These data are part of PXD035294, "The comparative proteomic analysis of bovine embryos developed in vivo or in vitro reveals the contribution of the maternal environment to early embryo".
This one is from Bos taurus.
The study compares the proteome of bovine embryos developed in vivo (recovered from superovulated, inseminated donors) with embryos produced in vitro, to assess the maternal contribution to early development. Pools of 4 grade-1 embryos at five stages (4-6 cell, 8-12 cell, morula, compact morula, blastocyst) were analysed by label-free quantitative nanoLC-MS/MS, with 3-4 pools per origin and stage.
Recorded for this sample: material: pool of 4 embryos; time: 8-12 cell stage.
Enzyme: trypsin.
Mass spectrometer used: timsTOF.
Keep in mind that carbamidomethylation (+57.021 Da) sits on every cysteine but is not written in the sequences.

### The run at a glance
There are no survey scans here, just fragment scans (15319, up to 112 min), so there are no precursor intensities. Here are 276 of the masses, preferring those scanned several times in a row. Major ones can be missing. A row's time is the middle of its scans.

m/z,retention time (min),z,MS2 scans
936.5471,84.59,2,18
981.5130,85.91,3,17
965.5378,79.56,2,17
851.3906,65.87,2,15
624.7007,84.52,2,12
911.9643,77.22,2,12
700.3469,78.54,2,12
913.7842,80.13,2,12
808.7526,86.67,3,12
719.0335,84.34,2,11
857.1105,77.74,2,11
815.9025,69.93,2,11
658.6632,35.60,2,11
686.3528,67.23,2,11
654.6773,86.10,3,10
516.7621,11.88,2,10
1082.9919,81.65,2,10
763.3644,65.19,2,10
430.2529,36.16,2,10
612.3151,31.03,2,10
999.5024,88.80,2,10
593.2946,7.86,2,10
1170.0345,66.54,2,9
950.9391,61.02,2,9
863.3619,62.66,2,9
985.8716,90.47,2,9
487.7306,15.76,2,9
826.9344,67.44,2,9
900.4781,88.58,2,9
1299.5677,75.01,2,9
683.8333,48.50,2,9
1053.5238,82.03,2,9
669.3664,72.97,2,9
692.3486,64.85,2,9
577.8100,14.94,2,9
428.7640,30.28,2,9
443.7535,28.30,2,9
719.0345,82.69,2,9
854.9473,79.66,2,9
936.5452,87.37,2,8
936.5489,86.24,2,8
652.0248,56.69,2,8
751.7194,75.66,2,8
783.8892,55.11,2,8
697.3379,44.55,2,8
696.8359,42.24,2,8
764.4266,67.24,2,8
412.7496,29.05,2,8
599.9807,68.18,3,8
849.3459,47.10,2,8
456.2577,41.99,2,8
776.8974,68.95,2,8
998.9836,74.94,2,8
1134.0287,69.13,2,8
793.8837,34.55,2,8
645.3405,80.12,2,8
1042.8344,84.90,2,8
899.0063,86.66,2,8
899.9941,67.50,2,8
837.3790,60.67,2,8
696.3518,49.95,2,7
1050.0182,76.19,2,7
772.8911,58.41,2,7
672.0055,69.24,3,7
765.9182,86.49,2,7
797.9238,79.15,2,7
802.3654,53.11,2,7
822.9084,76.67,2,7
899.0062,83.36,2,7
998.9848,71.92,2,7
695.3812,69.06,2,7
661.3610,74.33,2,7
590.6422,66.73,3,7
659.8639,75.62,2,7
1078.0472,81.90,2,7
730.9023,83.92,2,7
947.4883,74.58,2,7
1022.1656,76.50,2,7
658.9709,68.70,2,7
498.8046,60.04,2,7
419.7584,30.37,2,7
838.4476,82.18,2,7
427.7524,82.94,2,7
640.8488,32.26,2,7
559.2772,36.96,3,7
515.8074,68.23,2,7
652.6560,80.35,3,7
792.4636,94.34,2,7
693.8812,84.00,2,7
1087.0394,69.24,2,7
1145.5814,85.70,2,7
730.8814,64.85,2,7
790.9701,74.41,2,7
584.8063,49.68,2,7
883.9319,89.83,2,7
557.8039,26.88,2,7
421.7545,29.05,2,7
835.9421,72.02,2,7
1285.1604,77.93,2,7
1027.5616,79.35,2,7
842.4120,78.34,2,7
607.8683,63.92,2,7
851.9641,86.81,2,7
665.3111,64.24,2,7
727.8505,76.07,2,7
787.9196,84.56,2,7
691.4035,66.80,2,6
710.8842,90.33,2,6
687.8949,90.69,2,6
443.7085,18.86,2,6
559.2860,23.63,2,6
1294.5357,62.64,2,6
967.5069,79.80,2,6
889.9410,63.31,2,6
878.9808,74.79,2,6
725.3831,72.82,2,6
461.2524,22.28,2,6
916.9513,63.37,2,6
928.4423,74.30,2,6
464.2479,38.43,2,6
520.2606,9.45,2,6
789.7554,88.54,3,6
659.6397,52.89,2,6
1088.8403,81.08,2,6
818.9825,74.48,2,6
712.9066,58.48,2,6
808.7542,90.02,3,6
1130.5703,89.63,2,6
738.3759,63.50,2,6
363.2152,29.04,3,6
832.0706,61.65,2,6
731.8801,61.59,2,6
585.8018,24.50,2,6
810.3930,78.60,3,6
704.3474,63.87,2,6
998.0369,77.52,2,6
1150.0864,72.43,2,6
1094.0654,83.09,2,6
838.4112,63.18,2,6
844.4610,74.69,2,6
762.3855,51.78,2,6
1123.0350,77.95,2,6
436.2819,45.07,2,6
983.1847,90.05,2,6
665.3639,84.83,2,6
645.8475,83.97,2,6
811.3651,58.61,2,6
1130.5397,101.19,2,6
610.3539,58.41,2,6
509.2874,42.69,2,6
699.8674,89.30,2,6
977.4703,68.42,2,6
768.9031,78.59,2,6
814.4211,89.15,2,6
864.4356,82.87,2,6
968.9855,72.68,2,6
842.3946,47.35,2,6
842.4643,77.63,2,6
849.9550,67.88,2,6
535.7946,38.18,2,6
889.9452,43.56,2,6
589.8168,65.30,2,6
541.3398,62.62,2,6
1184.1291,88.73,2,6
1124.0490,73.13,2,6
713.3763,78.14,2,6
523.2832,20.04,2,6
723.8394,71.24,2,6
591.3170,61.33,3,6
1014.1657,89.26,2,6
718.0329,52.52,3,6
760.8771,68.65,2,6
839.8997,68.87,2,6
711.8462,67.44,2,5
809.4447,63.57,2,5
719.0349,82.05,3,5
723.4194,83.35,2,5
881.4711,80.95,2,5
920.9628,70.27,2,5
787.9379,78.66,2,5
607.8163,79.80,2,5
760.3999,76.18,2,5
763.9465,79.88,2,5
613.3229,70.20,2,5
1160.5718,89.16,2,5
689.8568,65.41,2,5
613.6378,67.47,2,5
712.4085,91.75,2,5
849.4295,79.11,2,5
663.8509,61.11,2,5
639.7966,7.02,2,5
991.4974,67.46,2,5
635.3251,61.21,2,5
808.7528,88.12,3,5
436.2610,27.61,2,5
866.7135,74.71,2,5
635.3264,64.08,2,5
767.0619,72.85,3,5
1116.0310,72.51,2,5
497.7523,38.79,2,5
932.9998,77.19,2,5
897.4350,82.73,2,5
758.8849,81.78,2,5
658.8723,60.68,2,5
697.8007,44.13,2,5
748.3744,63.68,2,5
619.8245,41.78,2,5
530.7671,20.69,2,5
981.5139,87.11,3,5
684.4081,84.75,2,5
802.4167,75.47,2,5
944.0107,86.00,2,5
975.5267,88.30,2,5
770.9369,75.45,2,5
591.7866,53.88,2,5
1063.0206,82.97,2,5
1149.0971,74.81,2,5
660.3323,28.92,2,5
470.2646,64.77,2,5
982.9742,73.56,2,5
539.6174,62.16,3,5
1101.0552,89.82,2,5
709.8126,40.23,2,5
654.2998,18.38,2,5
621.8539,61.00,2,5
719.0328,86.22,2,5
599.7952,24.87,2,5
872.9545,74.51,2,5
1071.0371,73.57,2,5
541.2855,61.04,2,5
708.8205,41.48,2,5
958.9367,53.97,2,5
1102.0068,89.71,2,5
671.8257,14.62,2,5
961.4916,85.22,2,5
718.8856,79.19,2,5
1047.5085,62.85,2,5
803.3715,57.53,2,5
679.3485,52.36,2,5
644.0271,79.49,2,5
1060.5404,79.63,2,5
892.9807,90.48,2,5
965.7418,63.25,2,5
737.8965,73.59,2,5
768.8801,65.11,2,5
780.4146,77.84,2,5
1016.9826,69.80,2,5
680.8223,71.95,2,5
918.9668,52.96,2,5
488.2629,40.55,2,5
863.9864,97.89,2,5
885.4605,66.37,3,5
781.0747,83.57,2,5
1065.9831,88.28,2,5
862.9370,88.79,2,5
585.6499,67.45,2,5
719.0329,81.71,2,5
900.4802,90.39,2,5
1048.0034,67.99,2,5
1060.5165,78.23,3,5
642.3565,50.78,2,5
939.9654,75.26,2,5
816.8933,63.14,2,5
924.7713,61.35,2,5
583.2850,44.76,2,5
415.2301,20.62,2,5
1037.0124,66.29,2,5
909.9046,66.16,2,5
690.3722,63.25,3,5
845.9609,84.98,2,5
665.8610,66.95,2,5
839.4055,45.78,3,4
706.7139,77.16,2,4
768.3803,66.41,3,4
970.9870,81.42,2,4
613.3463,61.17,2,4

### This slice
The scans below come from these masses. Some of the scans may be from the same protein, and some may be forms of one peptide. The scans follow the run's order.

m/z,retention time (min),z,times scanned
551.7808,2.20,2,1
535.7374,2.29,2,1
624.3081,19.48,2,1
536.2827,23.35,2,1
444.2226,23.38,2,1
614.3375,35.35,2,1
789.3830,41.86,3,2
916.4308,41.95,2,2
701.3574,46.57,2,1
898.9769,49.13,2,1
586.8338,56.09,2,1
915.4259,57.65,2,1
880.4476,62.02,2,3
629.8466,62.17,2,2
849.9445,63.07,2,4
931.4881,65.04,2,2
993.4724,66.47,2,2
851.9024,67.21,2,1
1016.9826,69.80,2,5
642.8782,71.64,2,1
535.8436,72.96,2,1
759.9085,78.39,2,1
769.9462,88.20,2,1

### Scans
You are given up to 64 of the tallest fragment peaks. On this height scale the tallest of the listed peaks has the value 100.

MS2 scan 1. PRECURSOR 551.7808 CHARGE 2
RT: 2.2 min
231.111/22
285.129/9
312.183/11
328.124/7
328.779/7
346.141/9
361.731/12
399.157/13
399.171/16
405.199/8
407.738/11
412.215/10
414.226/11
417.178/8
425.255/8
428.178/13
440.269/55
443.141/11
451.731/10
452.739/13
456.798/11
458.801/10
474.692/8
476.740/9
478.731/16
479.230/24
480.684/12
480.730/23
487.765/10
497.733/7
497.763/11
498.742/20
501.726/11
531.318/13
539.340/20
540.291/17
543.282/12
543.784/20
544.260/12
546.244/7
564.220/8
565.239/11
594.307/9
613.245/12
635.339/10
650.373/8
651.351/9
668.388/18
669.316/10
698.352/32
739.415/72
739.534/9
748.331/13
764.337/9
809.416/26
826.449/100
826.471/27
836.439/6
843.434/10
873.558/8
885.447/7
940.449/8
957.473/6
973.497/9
Interpreted peaks: y3 = 440.269; y4 = 539.340; y5 = 668.388; y6 = 739.415; y7 = 826.449; b5 = 564.220; b8^2 = 478.731; y5-H2O = 650.373; y5-NH3 = 651.351; y7-NH3 = 809.416; b3-H2O = 346.141; b4-H2O = 417.178
Peptide matches:
1. EFSAEVHRK (0.99)
Protein: Large ribosomal subunit protein uL18 (RPL5, Q58DW5)

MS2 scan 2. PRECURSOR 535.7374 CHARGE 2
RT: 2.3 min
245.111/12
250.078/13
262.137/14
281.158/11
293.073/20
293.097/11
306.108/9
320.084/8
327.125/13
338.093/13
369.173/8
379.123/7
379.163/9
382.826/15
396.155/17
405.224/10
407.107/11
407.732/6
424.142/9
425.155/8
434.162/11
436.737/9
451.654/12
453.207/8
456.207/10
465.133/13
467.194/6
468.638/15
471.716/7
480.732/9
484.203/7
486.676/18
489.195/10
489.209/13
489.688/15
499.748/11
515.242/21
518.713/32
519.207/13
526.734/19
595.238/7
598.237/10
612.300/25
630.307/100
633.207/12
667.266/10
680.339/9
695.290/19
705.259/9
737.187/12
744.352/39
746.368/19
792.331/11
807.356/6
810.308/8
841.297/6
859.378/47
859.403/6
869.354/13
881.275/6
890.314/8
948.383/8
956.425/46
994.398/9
Interpreted peaks: y2 = 262.137; y6 = 630.307; y7 = 744.352; y8 = 859.378; y9 = 956.425; b3 = 327.125; b6 = 667.266; y2-NH3 = 245.111; y5-H2O = 515.242; y6-H2O = 612.300; b4-NH3 = 424.142; p-H2O^2 = 526.734; internal PEAA = 369.173; internal PEAAD = 484.203
Peptide matches:
1. NPDNPEAADK (0.99)
Protein: DnaJ homolog subfamily C member 5 (DNAJC5, Q29455)

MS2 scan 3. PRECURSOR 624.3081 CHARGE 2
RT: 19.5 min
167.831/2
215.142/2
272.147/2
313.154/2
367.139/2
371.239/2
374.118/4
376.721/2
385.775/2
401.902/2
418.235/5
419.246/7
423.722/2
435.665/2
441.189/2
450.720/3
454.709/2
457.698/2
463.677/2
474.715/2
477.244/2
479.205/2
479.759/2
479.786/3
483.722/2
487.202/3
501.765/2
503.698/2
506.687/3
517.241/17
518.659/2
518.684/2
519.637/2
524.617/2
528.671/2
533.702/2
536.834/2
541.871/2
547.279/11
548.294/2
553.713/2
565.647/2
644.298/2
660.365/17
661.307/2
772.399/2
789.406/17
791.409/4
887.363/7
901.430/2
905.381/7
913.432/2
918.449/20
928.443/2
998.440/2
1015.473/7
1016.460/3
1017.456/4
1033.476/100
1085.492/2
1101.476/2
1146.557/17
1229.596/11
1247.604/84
Interpreted peaks: y3 = 418.235; y4 = 547.279; y5 = 660.365; y6 = 789.406; y7 = 918.449; y8 = 1033.476; y8^2 = 517.241; y9 = 1146.557; y7-NH3 = 901.430; y7-H2O^2 = 450.720; y8-H2O = 1015.473; p = 1247.604; internal DEE = 374.118; internal IDEE = 487.202
Peptide matches:
1. TIDEELERDK (0.99)
Protein: Thioredoxin-related transmembrane protein 2 (TMX2, Q2TBU2)

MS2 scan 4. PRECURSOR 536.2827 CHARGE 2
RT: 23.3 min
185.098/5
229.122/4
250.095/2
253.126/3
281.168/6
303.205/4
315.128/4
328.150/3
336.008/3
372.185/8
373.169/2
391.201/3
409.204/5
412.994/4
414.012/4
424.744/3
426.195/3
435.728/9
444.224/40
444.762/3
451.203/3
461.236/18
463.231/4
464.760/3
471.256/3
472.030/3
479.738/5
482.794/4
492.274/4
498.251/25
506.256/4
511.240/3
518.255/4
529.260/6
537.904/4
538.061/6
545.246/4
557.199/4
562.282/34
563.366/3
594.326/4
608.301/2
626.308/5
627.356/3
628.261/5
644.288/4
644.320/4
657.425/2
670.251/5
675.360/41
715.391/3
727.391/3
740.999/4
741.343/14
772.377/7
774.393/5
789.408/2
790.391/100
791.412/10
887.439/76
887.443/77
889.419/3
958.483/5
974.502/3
Interpreted peaks: y4 = 461.236; y5 = 562.282; y6 = 675.360; y7 = 790.391; y8 = 887.443; y8^2 = 444.224; y9 = 958.483; y9^2 = 479.738; y3-H2O = 372.185; y3-NH3 = 373.169; y5-NH3 = 545.246; y7-H2O = 772.377; b5-H2O = 492.274; internal AQD = 315.128; internal PDLTA = 498.251; internal PDLTAQ = 626.308
Peptide matches:
1. IAPDLTAQDK (0.99)
Protein: Dihydroorotate dehydrogenase (quinone), mitochondrial (DHODH, Q5E9W3)

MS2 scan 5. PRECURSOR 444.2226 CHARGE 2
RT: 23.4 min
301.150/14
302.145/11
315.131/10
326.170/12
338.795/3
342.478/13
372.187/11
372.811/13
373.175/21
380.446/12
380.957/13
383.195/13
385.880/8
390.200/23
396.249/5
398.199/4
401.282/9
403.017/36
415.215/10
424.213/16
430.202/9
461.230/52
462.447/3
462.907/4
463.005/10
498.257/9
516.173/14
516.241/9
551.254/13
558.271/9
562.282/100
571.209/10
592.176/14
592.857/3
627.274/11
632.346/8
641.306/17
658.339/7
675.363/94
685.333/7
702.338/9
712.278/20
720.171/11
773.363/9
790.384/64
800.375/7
Against scan 4, this peptide measures about 184.12 Da lighter. Shared peaks include that scan's y4, y5, y6 and y7.
Interpreted peaks: y3 = 390.200; y4 = 461.230; y5 = 562.282; y6 = 675.363; y7 = 790.384; b3 = 326.170; b5 = 498.257; y3-H2O = 372.187; y3-NH3 = 373.175; y6-NH3 = 658.339; y7-NH3 = 773.363; internal TAQ = 301.150; internal AQD = 315.131
Peptide matches:
1. PDLTAQDK (0.98)
Protein: Dihydroorotate dehydrogenase (quinone), mitochondrial (DHODH, Q5E9W3)

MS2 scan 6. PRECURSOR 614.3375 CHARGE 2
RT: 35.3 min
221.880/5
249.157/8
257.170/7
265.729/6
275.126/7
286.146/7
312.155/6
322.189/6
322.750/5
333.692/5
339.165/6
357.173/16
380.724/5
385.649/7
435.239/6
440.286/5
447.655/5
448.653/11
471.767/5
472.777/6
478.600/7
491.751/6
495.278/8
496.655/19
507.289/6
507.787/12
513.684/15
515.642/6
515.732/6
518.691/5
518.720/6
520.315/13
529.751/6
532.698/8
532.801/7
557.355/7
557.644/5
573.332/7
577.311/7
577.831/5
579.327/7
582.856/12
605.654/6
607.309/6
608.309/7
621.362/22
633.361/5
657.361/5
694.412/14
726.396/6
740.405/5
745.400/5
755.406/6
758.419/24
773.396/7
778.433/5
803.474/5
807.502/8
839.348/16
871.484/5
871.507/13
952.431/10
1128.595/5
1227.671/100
Interpreted peaks: y4 = 520.315; y5 = 621.362; y6 = 758.419; y7 = 871.507; y8^2 = 471.767; y9^2 = 507.289; y10 = 1128.595; b4 = 357.173; b6 = 607.309; y6-H2O = 740.405; y7-CH4SO = 807.502; b4-H2O = 339.165; p = 1227.671
Peptide matches:
1. VDAALHTM[+15.9949]LLK (0.99)
Protein: N-alpha-acetyltransferase 35, NatC auxiliary subunit (NAA35, A0AAA9SHQ2)

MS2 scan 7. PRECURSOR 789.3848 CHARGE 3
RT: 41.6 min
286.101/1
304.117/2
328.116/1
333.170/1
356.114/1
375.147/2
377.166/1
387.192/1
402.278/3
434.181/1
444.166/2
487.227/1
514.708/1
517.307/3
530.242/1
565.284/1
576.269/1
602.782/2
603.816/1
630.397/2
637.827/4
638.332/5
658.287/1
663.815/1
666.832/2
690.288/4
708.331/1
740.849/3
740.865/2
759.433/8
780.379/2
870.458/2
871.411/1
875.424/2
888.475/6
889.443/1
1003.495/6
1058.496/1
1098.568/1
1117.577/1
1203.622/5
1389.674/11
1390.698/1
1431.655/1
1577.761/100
Interpreted peaks: none
Peptide matches: not identified
Some peaks fit a peptide that may have been co-isolated: STDASLDEELDRVK [z=2] - b3 = 304.117; y4 = 517.307; y5 = 630.397; y6 = 759.433; y7 = 888.475; y10 = 1203.622; b13 = 1431.655

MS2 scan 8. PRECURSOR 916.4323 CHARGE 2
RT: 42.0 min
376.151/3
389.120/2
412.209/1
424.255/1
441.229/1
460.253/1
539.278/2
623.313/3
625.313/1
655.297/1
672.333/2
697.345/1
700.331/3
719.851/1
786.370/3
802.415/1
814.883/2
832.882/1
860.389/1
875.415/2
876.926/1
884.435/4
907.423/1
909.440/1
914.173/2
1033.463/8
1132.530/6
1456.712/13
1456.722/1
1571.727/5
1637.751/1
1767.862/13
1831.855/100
Interpreted peaks: y4 = 460.253; y5 = 623.313; y9 = 1033.463; y10 = 1132.530; y13 = 1456.722; y14 = 1571.727; y14^2 = 786.370; b3 = 376.151; b6 = 700.331; y13-H2O^2 = 719.851; a6 = 672.333; p-CH4SO^2 = 884.435; p-H2O^2 = 907.423; p = 1831.855
Peptide matches:
1. IM[+15.9949]DPNIVGSEHYDVAR (0.90)
Protein: ATP synthase F(1) complex catalytic subunit beta, mitochondrial (ATP5F1B, P00829)

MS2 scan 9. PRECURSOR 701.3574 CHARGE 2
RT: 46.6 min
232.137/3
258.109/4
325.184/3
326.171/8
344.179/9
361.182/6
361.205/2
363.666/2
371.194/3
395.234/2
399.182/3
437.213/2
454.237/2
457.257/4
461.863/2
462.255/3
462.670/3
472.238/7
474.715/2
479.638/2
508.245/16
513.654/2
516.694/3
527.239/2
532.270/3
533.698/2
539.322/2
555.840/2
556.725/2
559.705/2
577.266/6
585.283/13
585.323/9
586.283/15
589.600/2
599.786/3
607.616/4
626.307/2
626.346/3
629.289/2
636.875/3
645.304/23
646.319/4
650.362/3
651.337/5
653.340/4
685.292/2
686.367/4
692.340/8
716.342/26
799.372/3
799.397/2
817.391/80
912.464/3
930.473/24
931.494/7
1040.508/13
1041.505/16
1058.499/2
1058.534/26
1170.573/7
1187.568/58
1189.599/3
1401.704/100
Interpreted peaks: y2 = 232.137; y3 = 361.182; y4 = 508.245; y5 = 645.304; y6 = 716.342; y7 = 817.391; y8 = 930.473; y9 = 1058.534; y10 = 1187.568; b3 = 344.179; b4 = 472.238; b5 = 585.323; b6 = 686.367; b10 = 1170.573; y7-H2O = 799.372; y8-H2O = 912.464; y9-H2O = 1040.508; y9-NH3 = 1041.505; y10-H2O^2 = 585.283; b3-H2O = 326.171; p-H2O^2 = 692.340; p = 1401.704; internal EQ = 258.109
Peptide matches:
1. TLEQITAHFEGR (0.99)
Protein: Solute carrier family 2, facilitated glucose transporter member 8 (SLC2A8, P58354)

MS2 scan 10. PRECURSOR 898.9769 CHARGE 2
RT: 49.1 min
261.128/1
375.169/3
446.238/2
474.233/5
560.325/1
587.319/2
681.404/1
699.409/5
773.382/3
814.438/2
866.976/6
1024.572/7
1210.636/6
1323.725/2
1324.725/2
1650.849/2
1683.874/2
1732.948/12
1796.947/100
Interpreted peaks: y6 = 699.409; y7 = 814.438; y9 = 1024.572; y11 = 1210.636; y12 = 1323.725; y15 = 1683.874; b2 = 261.128; b3 = 375.169; b4 = 474.233; b5 = 587.319; b7 = 773.382; b15 = 1650.849; y6-H2O = 681.404; a4 = 446.238; p-CH4SO^2 = 866.976; p = 1796.947; y12 isotope = 1324.725
Peptide matches:
1. IM[+15.9949]NVIGEPIDERGPIK (0.99)
Protein: ATP synthase F(1) complex catalytic subunit beta, mitochondrial (ATP5F1B, P00829)

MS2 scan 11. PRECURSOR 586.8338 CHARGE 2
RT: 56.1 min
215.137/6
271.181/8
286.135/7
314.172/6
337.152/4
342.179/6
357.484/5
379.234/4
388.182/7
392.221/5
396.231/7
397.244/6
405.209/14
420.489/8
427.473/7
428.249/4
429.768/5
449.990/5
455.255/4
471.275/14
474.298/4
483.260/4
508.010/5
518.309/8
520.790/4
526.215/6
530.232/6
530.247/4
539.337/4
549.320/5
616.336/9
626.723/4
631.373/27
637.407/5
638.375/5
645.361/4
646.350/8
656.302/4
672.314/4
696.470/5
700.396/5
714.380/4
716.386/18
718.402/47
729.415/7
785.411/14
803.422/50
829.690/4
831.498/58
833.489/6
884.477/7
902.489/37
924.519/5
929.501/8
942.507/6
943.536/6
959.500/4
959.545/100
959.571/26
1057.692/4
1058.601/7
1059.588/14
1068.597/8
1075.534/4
Interpreted peaks: y3 = 405.209; y5 = 631.373; y6 = 718.402; y7 = 831.498; y8 = 959.545; y9 = 1058.601; b3 = 342.179; b4 = 455.255; y3-NH3 = 388.182; y6-H2O = 700.396; y8-NH3 = 942.507; y8-H2O^2 = 471.275; internal LT = 215.137; internal VQLS = 428.249
Peptide matches:
1. NVQLSLLTER (0.99)
Protein: Double-strand break repair protein (MRE11, A0AAA9TNG2)

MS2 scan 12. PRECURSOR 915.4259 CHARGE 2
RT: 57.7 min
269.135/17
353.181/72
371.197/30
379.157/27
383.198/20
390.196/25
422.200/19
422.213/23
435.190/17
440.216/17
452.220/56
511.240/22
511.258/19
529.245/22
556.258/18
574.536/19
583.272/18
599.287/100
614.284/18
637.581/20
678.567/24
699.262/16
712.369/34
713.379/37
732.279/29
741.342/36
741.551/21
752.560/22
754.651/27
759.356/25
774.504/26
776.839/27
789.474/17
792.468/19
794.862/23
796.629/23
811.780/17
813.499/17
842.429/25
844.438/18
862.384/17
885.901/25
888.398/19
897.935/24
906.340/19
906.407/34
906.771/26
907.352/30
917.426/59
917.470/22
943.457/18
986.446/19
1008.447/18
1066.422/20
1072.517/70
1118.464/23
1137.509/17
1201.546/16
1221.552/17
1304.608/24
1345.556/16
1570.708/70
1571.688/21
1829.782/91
Interpreted peaks: y3 = 452.220; y4 = 599.287; y5 = 712.369; b3 = 371.197; b7 = 759.356; b8 = 888.398; b10 = 1118.464; y3-NH3 = 435.190; y13-NH3 = 1570.708; b3-H2O = 353.181; b4-H2O = 440.216; b5-H2O = 511.258; b7-H2O = 741.342; p-H2O^2 = 906.407; internal ELF = 390.196
Peptide matches:
1. EIQSATEETELFYNR (0.90)
Protein: Sideroflexin-4 (SFXN4, Q3T0M2)

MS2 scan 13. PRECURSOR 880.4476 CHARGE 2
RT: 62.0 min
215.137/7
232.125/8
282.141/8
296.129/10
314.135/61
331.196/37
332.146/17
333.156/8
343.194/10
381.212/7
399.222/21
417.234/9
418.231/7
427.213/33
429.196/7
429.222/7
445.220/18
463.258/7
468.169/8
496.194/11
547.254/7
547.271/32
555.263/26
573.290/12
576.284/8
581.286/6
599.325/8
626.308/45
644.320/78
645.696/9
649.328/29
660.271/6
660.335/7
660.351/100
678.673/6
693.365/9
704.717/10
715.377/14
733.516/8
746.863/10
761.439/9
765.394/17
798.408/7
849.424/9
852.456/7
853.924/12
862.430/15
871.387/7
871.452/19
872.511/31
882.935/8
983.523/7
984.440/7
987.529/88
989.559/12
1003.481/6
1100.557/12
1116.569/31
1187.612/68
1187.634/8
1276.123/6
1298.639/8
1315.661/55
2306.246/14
Interpreted peaks: y3 = 331.196; y5 = 547.271; y6 = 660.351; y8 = 872.511; y9 = 987.529; y10 = 1116.569; y11 = 1187.612; y12 = 1315.661; y14^2 = 765.394; b3 = 332.146; b5 = 573.290; b6 = 644.320; b10 = 1100.557; y12-NH3 = 1298.639; y12-H2O^2 = 649.328; b3-H2O = 314.135; b4-H2O = 427.213; b6-H2O = 626.308; b9-NH3 = 984.440; p-H2O^2 = 871.452; internal TI = 215.137; internal TIQ = 343.194; internal AEDL = 429.196
Peptide matches:
1. ETTIQAEDLVISESPK (0.99)
Protein: Cordon-bleu WH2 repeat protein like 1 (COBLL1, A0A3Q1NNE9)

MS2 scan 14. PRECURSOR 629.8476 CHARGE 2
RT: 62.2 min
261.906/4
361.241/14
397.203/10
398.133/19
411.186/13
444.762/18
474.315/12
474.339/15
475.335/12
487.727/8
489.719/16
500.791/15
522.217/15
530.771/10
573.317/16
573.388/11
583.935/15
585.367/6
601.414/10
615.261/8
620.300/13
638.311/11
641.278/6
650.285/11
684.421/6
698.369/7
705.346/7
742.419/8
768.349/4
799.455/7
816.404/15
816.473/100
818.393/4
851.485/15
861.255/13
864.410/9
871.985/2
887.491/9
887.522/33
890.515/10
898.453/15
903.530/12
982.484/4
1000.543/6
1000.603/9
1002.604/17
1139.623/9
Interpreted peaks: y3 = 361.241; y5 = 573.388; y7 = 816.473; y8 = 887.522; y9 = 1000.603; b8 = 898.453; y6-NH3 = 684.421; y7-NH3 = 799.455; b7-NH3 = 768.349; b9-NH3 = 982.484
Peptide matches:
1. EELADQVLTLK (0.99)
Protein: E3 ubiquitin-protein ligase BRE1A (RNF20, A2VDP1)

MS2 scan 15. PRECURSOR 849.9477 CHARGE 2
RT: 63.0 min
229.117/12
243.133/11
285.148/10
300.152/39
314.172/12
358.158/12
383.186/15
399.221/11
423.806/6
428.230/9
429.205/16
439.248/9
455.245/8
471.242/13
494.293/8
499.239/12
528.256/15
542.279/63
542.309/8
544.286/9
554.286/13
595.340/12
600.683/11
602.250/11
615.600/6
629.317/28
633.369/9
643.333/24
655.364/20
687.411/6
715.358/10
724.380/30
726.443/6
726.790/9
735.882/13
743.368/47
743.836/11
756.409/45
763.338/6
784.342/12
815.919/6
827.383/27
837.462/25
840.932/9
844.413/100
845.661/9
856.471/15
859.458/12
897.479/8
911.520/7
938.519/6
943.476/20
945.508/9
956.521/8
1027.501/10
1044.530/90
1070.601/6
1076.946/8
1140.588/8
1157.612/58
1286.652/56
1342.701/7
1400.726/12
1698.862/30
Interpreted peaks: y6 = 629.317; y7 = 743.368; y8 = 844.413; y9 = 943.476; y10 = 1044.530; y12 = 1286.652; y14^2 = 735.882; b2 = 229.117; b3 = 300.152; b5 = 542.279; b6 = 655.364; b7 = 756.409; b9 = 956.521; b11 = 1157.612; y8-NH3 = 827.383; y10-NH3 = 1027.501; b8-H2O = 837.462; b9-H2O = 938.519; b11-NH3 = 1140.588; p-H2O^2 = 840.932; internal LE = 243.133
Peptide matches:
1. DIALEITVTNSPSNPK (0.99)
Protein: Integrin alpha-6 (ITGA6, E1BFQ6)

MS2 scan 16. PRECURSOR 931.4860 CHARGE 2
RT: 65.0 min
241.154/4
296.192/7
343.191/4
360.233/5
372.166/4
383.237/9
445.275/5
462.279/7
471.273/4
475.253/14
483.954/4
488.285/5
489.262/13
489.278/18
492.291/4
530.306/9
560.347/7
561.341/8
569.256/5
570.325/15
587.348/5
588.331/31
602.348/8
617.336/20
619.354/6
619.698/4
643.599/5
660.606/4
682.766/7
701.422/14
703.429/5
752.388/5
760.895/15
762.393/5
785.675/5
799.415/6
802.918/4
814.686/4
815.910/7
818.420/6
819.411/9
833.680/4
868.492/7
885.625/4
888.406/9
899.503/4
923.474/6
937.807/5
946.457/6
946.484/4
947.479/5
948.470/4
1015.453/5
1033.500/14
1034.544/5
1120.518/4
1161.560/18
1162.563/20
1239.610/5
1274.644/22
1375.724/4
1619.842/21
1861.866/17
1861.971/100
Interpreted peaks: y3 = 383.237; y4 = 530.306; y5 = 617.336; y7 = 818.420; y8 = 946.484; y9 = 1033.500; y10 = 1161.560; y11 = 1274.644; y13^2 = 760.895; y14 = 1619.842; b4 = 489.278; b5 = 588.331; b6 = 701.422; y13-NH3^2 = 752.388; b5-H2O = 570.325; b8-NH3 = 899.503; p = 1861.971; internal SFH = 372.166; internal FVIQ = 488.285; y8 isotope = 947.479; y10 isotope = 1162.563
Peptide matches:
1. EIVFVIQSQSNSFHVK (0.99)
Protein: Beta-1,3-glucosyltransferase (B3GLCT, A0AAA9TL60)

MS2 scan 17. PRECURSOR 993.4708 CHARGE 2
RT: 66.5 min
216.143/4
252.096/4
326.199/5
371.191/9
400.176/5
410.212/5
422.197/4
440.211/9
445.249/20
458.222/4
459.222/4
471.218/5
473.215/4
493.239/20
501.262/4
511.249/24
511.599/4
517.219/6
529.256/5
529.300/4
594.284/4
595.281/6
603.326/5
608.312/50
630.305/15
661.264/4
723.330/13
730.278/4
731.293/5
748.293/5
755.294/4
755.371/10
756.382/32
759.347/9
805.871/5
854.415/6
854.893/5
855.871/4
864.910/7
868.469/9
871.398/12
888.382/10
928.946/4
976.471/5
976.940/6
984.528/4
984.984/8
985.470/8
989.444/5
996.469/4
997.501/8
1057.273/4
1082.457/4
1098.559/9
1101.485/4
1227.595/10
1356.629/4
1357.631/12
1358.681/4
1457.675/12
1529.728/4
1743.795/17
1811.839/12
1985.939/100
Relative to scan 12, the neutral mass is about 156.09 Da heavier. Shared peaks include scan 12's b3, b7 and b8. Moved by the same mass: that scan's y3 to 608.312 (y5 here), y4 to 755.371 (y6 here), y5 to 868.469 (y7 here).
Interpreted peaks: y4 = 445.249; y5 = 608.312; y6 = 755.371; y7 = 868.469; y8 = 997.501; y9 = 1098.559; y10 = 1227.595; y11 = 1356.629; y12 = 1457.675; y15 = 1743.795; y16^2 = 928.946; b3 = 371.191; b4 = 458.222; b5 = 529.256; b6 = 630.305; b7 = 759.347; b8 = 888.382; b9 = 989.444; b15 = 1811.839; b4-H2O = 440.211; b5-H2O = 511.249; a5 = 501.262; p = 1985.939
Peptide matches:
1. EIQSATEETELFYNRGV (0.99)
Protein: Sideroflexin-4 (SFXN4, Q3T0M2)

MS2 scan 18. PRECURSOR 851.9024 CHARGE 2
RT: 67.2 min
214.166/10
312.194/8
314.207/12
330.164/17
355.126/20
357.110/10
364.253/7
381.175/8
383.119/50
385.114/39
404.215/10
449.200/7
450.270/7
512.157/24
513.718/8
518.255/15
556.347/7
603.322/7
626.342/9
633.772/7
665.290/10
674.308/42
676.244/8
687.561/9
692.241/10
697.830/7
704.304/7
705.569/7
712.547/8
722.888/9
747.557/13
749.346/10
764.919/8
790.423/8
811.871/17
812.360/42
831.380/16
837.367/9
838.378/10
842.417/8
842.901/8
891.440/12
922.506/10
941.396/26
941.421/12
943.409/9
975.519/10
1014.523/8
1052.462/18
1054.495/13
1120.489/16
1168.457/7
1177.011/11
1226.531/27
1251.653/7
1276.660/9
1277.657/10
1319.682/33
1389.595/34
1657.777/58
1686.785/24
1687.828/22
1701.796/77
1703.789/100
Interpreted peaks: y3 = 404.215; y4 = 518.255; y5 = 665.290; y6 = 812.360; y7 = 941.396; y8 = 1054.495; y10 = 1226.531; y11 = 1389.595; b3 = 314.207; b8 = 891.440; p-H2O^2 = 842.901
Peptide matches:
1. LSIYGDLEFM[+15.9949]NEQK (0.99)
Protein: Transmembrane protein 59 (TMEM59, Q3T0Q2)

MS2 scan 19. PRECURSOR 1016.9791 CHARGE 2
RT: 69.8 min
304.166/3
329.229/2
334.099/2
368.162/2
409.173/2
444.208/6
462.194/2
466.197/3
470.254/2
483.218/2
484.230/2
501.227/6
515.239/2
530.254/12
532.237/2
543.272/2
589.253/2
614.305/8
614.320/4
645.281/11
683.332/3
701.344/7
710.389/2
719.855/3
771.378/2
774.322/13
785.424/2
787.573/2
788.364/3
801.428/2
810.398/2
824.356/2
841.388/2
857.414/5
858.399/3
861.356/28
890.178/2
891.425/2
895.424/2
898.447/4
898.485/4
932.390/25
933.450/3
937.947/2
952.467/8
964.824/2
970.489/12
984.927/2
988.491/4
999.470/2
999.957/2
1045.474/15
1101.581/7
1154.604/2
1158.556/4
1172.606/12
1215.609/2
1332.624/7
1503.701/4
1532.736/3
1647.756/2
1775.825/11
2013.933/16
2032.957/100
Interpreted peaks: y4 = 530.254; y5 = 645.281; y6 = 774.322; y7 = 861.356; y8 = 932.390; y9 = 1045.474; y10 = 1158.556; y12 = 1332.624; y14 = 1532.736; y15 = 1647.756; y16 = 1775.825; y17^2 = 937.947; b5 = 501.227; b6 = 614.320; b7 = 701.344; b10 = 988.491; b11 = 1101.581; b12 = 1172.606; b15 = 1503.701; b5-H2O = 483.218; b7-H2O = 683.332; b10-H2O = 970.489; b12-H2O = 1154.604; p = 2032.957; internal QDLS = 444.208
Peptide matches:
1. SAVQDLSSSILASEDPEER (0.99)
Protein: Presenilin-1 (PSEN1, Q9XT97)

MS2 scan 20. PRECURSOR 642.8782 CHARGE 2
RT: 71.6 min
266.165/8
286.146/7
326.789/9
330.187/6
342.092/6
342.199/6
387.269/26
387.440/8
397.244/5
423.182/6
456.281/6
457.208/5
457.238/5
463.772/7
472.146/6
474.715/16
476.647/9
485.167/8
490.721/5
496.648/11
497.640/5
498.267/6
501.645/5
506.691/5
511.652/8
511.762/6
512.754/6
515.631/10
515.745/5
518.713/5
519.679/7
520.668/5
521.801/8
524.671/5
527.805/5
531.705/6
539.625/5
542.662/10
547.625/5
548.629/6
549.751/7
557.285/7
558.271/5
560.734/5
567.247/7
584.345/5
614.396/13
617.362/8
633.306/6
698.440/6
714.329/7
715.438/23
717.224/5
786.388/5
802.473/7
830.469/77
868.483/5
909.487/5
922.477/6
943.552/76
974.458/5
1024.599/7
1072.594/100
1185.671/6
Interpreted peaks: y3 = 387.269; y5 = 614.396; y6 = 715.438; y7 = 830.469; y8 = 943.552; y9 = 1072.594; y10 = 1185.671; b3 = 342.199
Peptide matches:
1. VIELDTNILVR (0.99)
Protein: Vacuolar protein sorting 13 homolog A (VPS13A, F1MM35)

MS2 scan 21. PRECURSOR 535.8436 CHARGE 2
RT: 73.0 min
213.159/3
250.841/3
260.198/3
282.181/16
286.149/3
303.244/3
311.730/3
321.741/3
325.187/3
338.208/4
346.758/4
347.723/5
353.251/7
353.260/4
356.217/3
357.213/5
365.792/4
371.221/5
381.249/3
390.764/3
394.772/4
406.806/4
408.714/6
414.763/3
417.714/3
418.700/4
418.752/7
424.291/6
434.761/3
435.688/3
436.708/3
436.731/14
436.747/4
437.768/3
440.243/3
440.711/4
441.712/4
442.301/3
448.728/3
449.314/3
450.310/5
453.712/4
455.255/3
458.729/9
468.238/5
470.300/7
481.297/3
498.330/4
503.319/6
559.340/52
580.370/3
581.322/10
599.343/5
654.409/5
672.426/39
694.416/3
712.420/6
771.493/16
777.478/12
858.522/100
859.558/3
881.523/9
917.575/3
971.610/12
Interpreted peaks: y2 = 260.198; y5 = 559.340; y6 = 672.426; y7 = 771.493; y8 = 858.522; y9 = 971.610; b2 = 213.159; y6-H2O = 654.409; b3-H2O = 282.181; b4-H2O = 381.249; internal LEL-H2O = 338.208; internal LEL = 356.217; internal SVIG = 357.213
Peptide matches:
1. VLSVIGLELK (0.99)
Protein: Dolichyl pyrophosphate Glc1Man9GlcNAc2 alpha-1,3-glucosyltransferase (ALG8, Q0P5D9)

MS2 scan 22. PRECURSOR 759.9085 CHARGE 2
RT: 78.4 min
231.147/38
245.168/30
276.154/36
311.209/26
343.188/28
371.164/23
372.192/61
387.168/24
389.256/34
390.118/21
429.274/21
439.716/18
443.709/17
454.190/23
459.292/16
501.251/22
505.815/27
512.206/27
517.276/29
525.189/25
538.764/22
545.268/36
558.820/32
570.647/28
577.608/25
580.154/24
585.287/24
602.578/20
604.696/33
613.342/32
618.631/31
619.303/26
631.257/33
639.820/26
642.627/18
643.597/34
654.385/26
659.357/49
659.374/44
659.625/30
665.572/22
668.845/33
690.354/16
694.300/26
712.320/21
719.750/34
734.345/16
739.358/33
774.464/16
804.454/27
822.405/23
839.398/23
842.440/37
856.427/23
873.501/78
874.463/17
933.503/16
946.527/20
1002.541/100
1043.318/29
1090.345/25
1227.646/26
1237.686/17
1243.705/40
Interpreted peaks: y4 = 459.292; y6 = 659.374; y8 = 873.501; y9 = 1002.541; y11 = 1243.705; b4 = 517.276; y11-H2O^2 = 613.342; b3-NH3 = 387.168; b7-H2O = 842.440; b11-NH3 = 1227.646
Peptide matches:
1. QFQLETLEAALQK (0.90)
Protein: Centromere protein F (CENPF, A0AAA9SYD6)

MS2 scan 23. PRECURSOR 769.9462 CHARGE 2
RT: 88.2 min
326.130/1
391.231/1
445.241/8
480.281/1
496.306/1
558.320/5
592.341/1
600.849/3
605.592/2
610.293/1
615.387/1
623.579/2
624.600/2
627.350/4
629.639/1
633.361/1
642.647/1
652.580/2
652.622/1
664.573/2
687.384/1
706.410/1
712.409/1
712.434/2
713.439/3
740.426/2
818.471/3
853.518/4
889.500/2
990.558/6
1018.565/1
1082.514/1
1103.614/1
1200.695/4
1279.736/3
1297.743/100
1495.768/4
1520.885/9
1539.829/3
Interpreted peaks: y5 = 445.241; y6 = 558.320; y8 = 818.471; y9 = 889.500; y10 = 990.558; y12 = 1200.695; y12^2 = 600.849; y13 = 1297.743; y12-NH3^2 = 592.341; y13-H2O = 1279.736; b6-NH3 = 633.361; internal PPLTA = 480.281; internal PPLTAF = 627.350
Peptide matches:
1. QLPPLTAFILPSGGK (0.99)
Protein: Corrinoid adenosyltransferase MMAB (MMAB, Q58D49)

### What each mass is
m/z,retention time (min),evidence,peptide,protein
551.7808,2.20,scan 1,EFSAEVHRK,RPL5
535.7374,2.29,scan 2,NPDNPEAADK,DNAJC5
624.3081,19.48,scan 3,TIDEELERDK,TMX2
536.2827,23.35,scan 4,IAPDLTAQDK,DHODH
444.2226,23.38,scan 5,PDLTAQDK,DHODH
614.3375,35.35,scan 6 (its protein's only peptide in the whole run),VDAALHTM[+15.9949]LLK,NAA35 (rests on one peptide)
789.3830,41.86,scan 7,not assigned,-
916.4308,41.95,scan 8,IM[+15.9949]DPNIVGSEHYDVAR,ATP5F1B
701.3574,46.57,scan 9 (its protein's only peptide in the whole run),TLEQITAHFEGR,SLC2A8 (rests on one peptide)
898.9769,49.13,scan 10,IM[+15.9949]NVIGEPIDERGPIK,ATP5F1B
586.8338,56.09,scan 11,NVQLSLLTER,MRE11
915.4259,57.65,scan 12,EIQSATEETELFYNR,SFXN4
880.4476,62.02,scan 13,ETTIQAEDLVISESPK,COBLL1
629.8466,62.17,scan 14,EELADQVLTLK,RNF20
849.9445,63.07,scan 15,DIALEITVTNSPSNPK,ITGA6
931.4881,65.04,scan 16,EIVFVIQSQSNSFHVK,B3GLCT
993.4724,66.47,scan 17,EIQSATEETELFYNRGV,SFXN4
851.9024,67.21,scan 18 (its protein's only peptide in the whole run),LSIYGDLEFM[+15.9949]NEQK,TMEM59 (rests on one peptide)
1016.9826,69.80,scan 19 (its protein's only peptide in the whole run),SAVQDLSSSILASEDPEER,PSEN1 (rests on one peptide)
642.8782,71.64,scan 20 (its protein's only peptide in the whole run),VIELDTNILVR,VPS13A (rests on one peptide)
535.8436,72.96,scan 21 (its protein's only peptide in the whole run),VLSVIGLELK,ALG8 (rests on one peptide)
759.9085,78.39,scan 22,QFQLETLEAALQK,CENPF
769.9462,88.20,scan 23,QLPPLTAFILPSGGK,MMAB

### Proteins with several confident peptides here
- Scans 4 and 5: 2 peptides of Dihydroorotate dehydrogenase (quinone), mitochondrial (DHODH, Q5E9W3). These scans cover residues 255-264 of its 395 residues.
- Scans 8 and 10: 2 peptides of ATP synthase F(1) complex catalytic subunit beta, mitochondrial (ATP5F1B, P00829). These scans cover residues 144-159 and 407-422 of its 528 residues.
- Scans 12 and 17: 2 peptides of Sideroflexin-4 (SFXN4, Q3T0M2). These scans cover residues 297-313 of its 313 residues.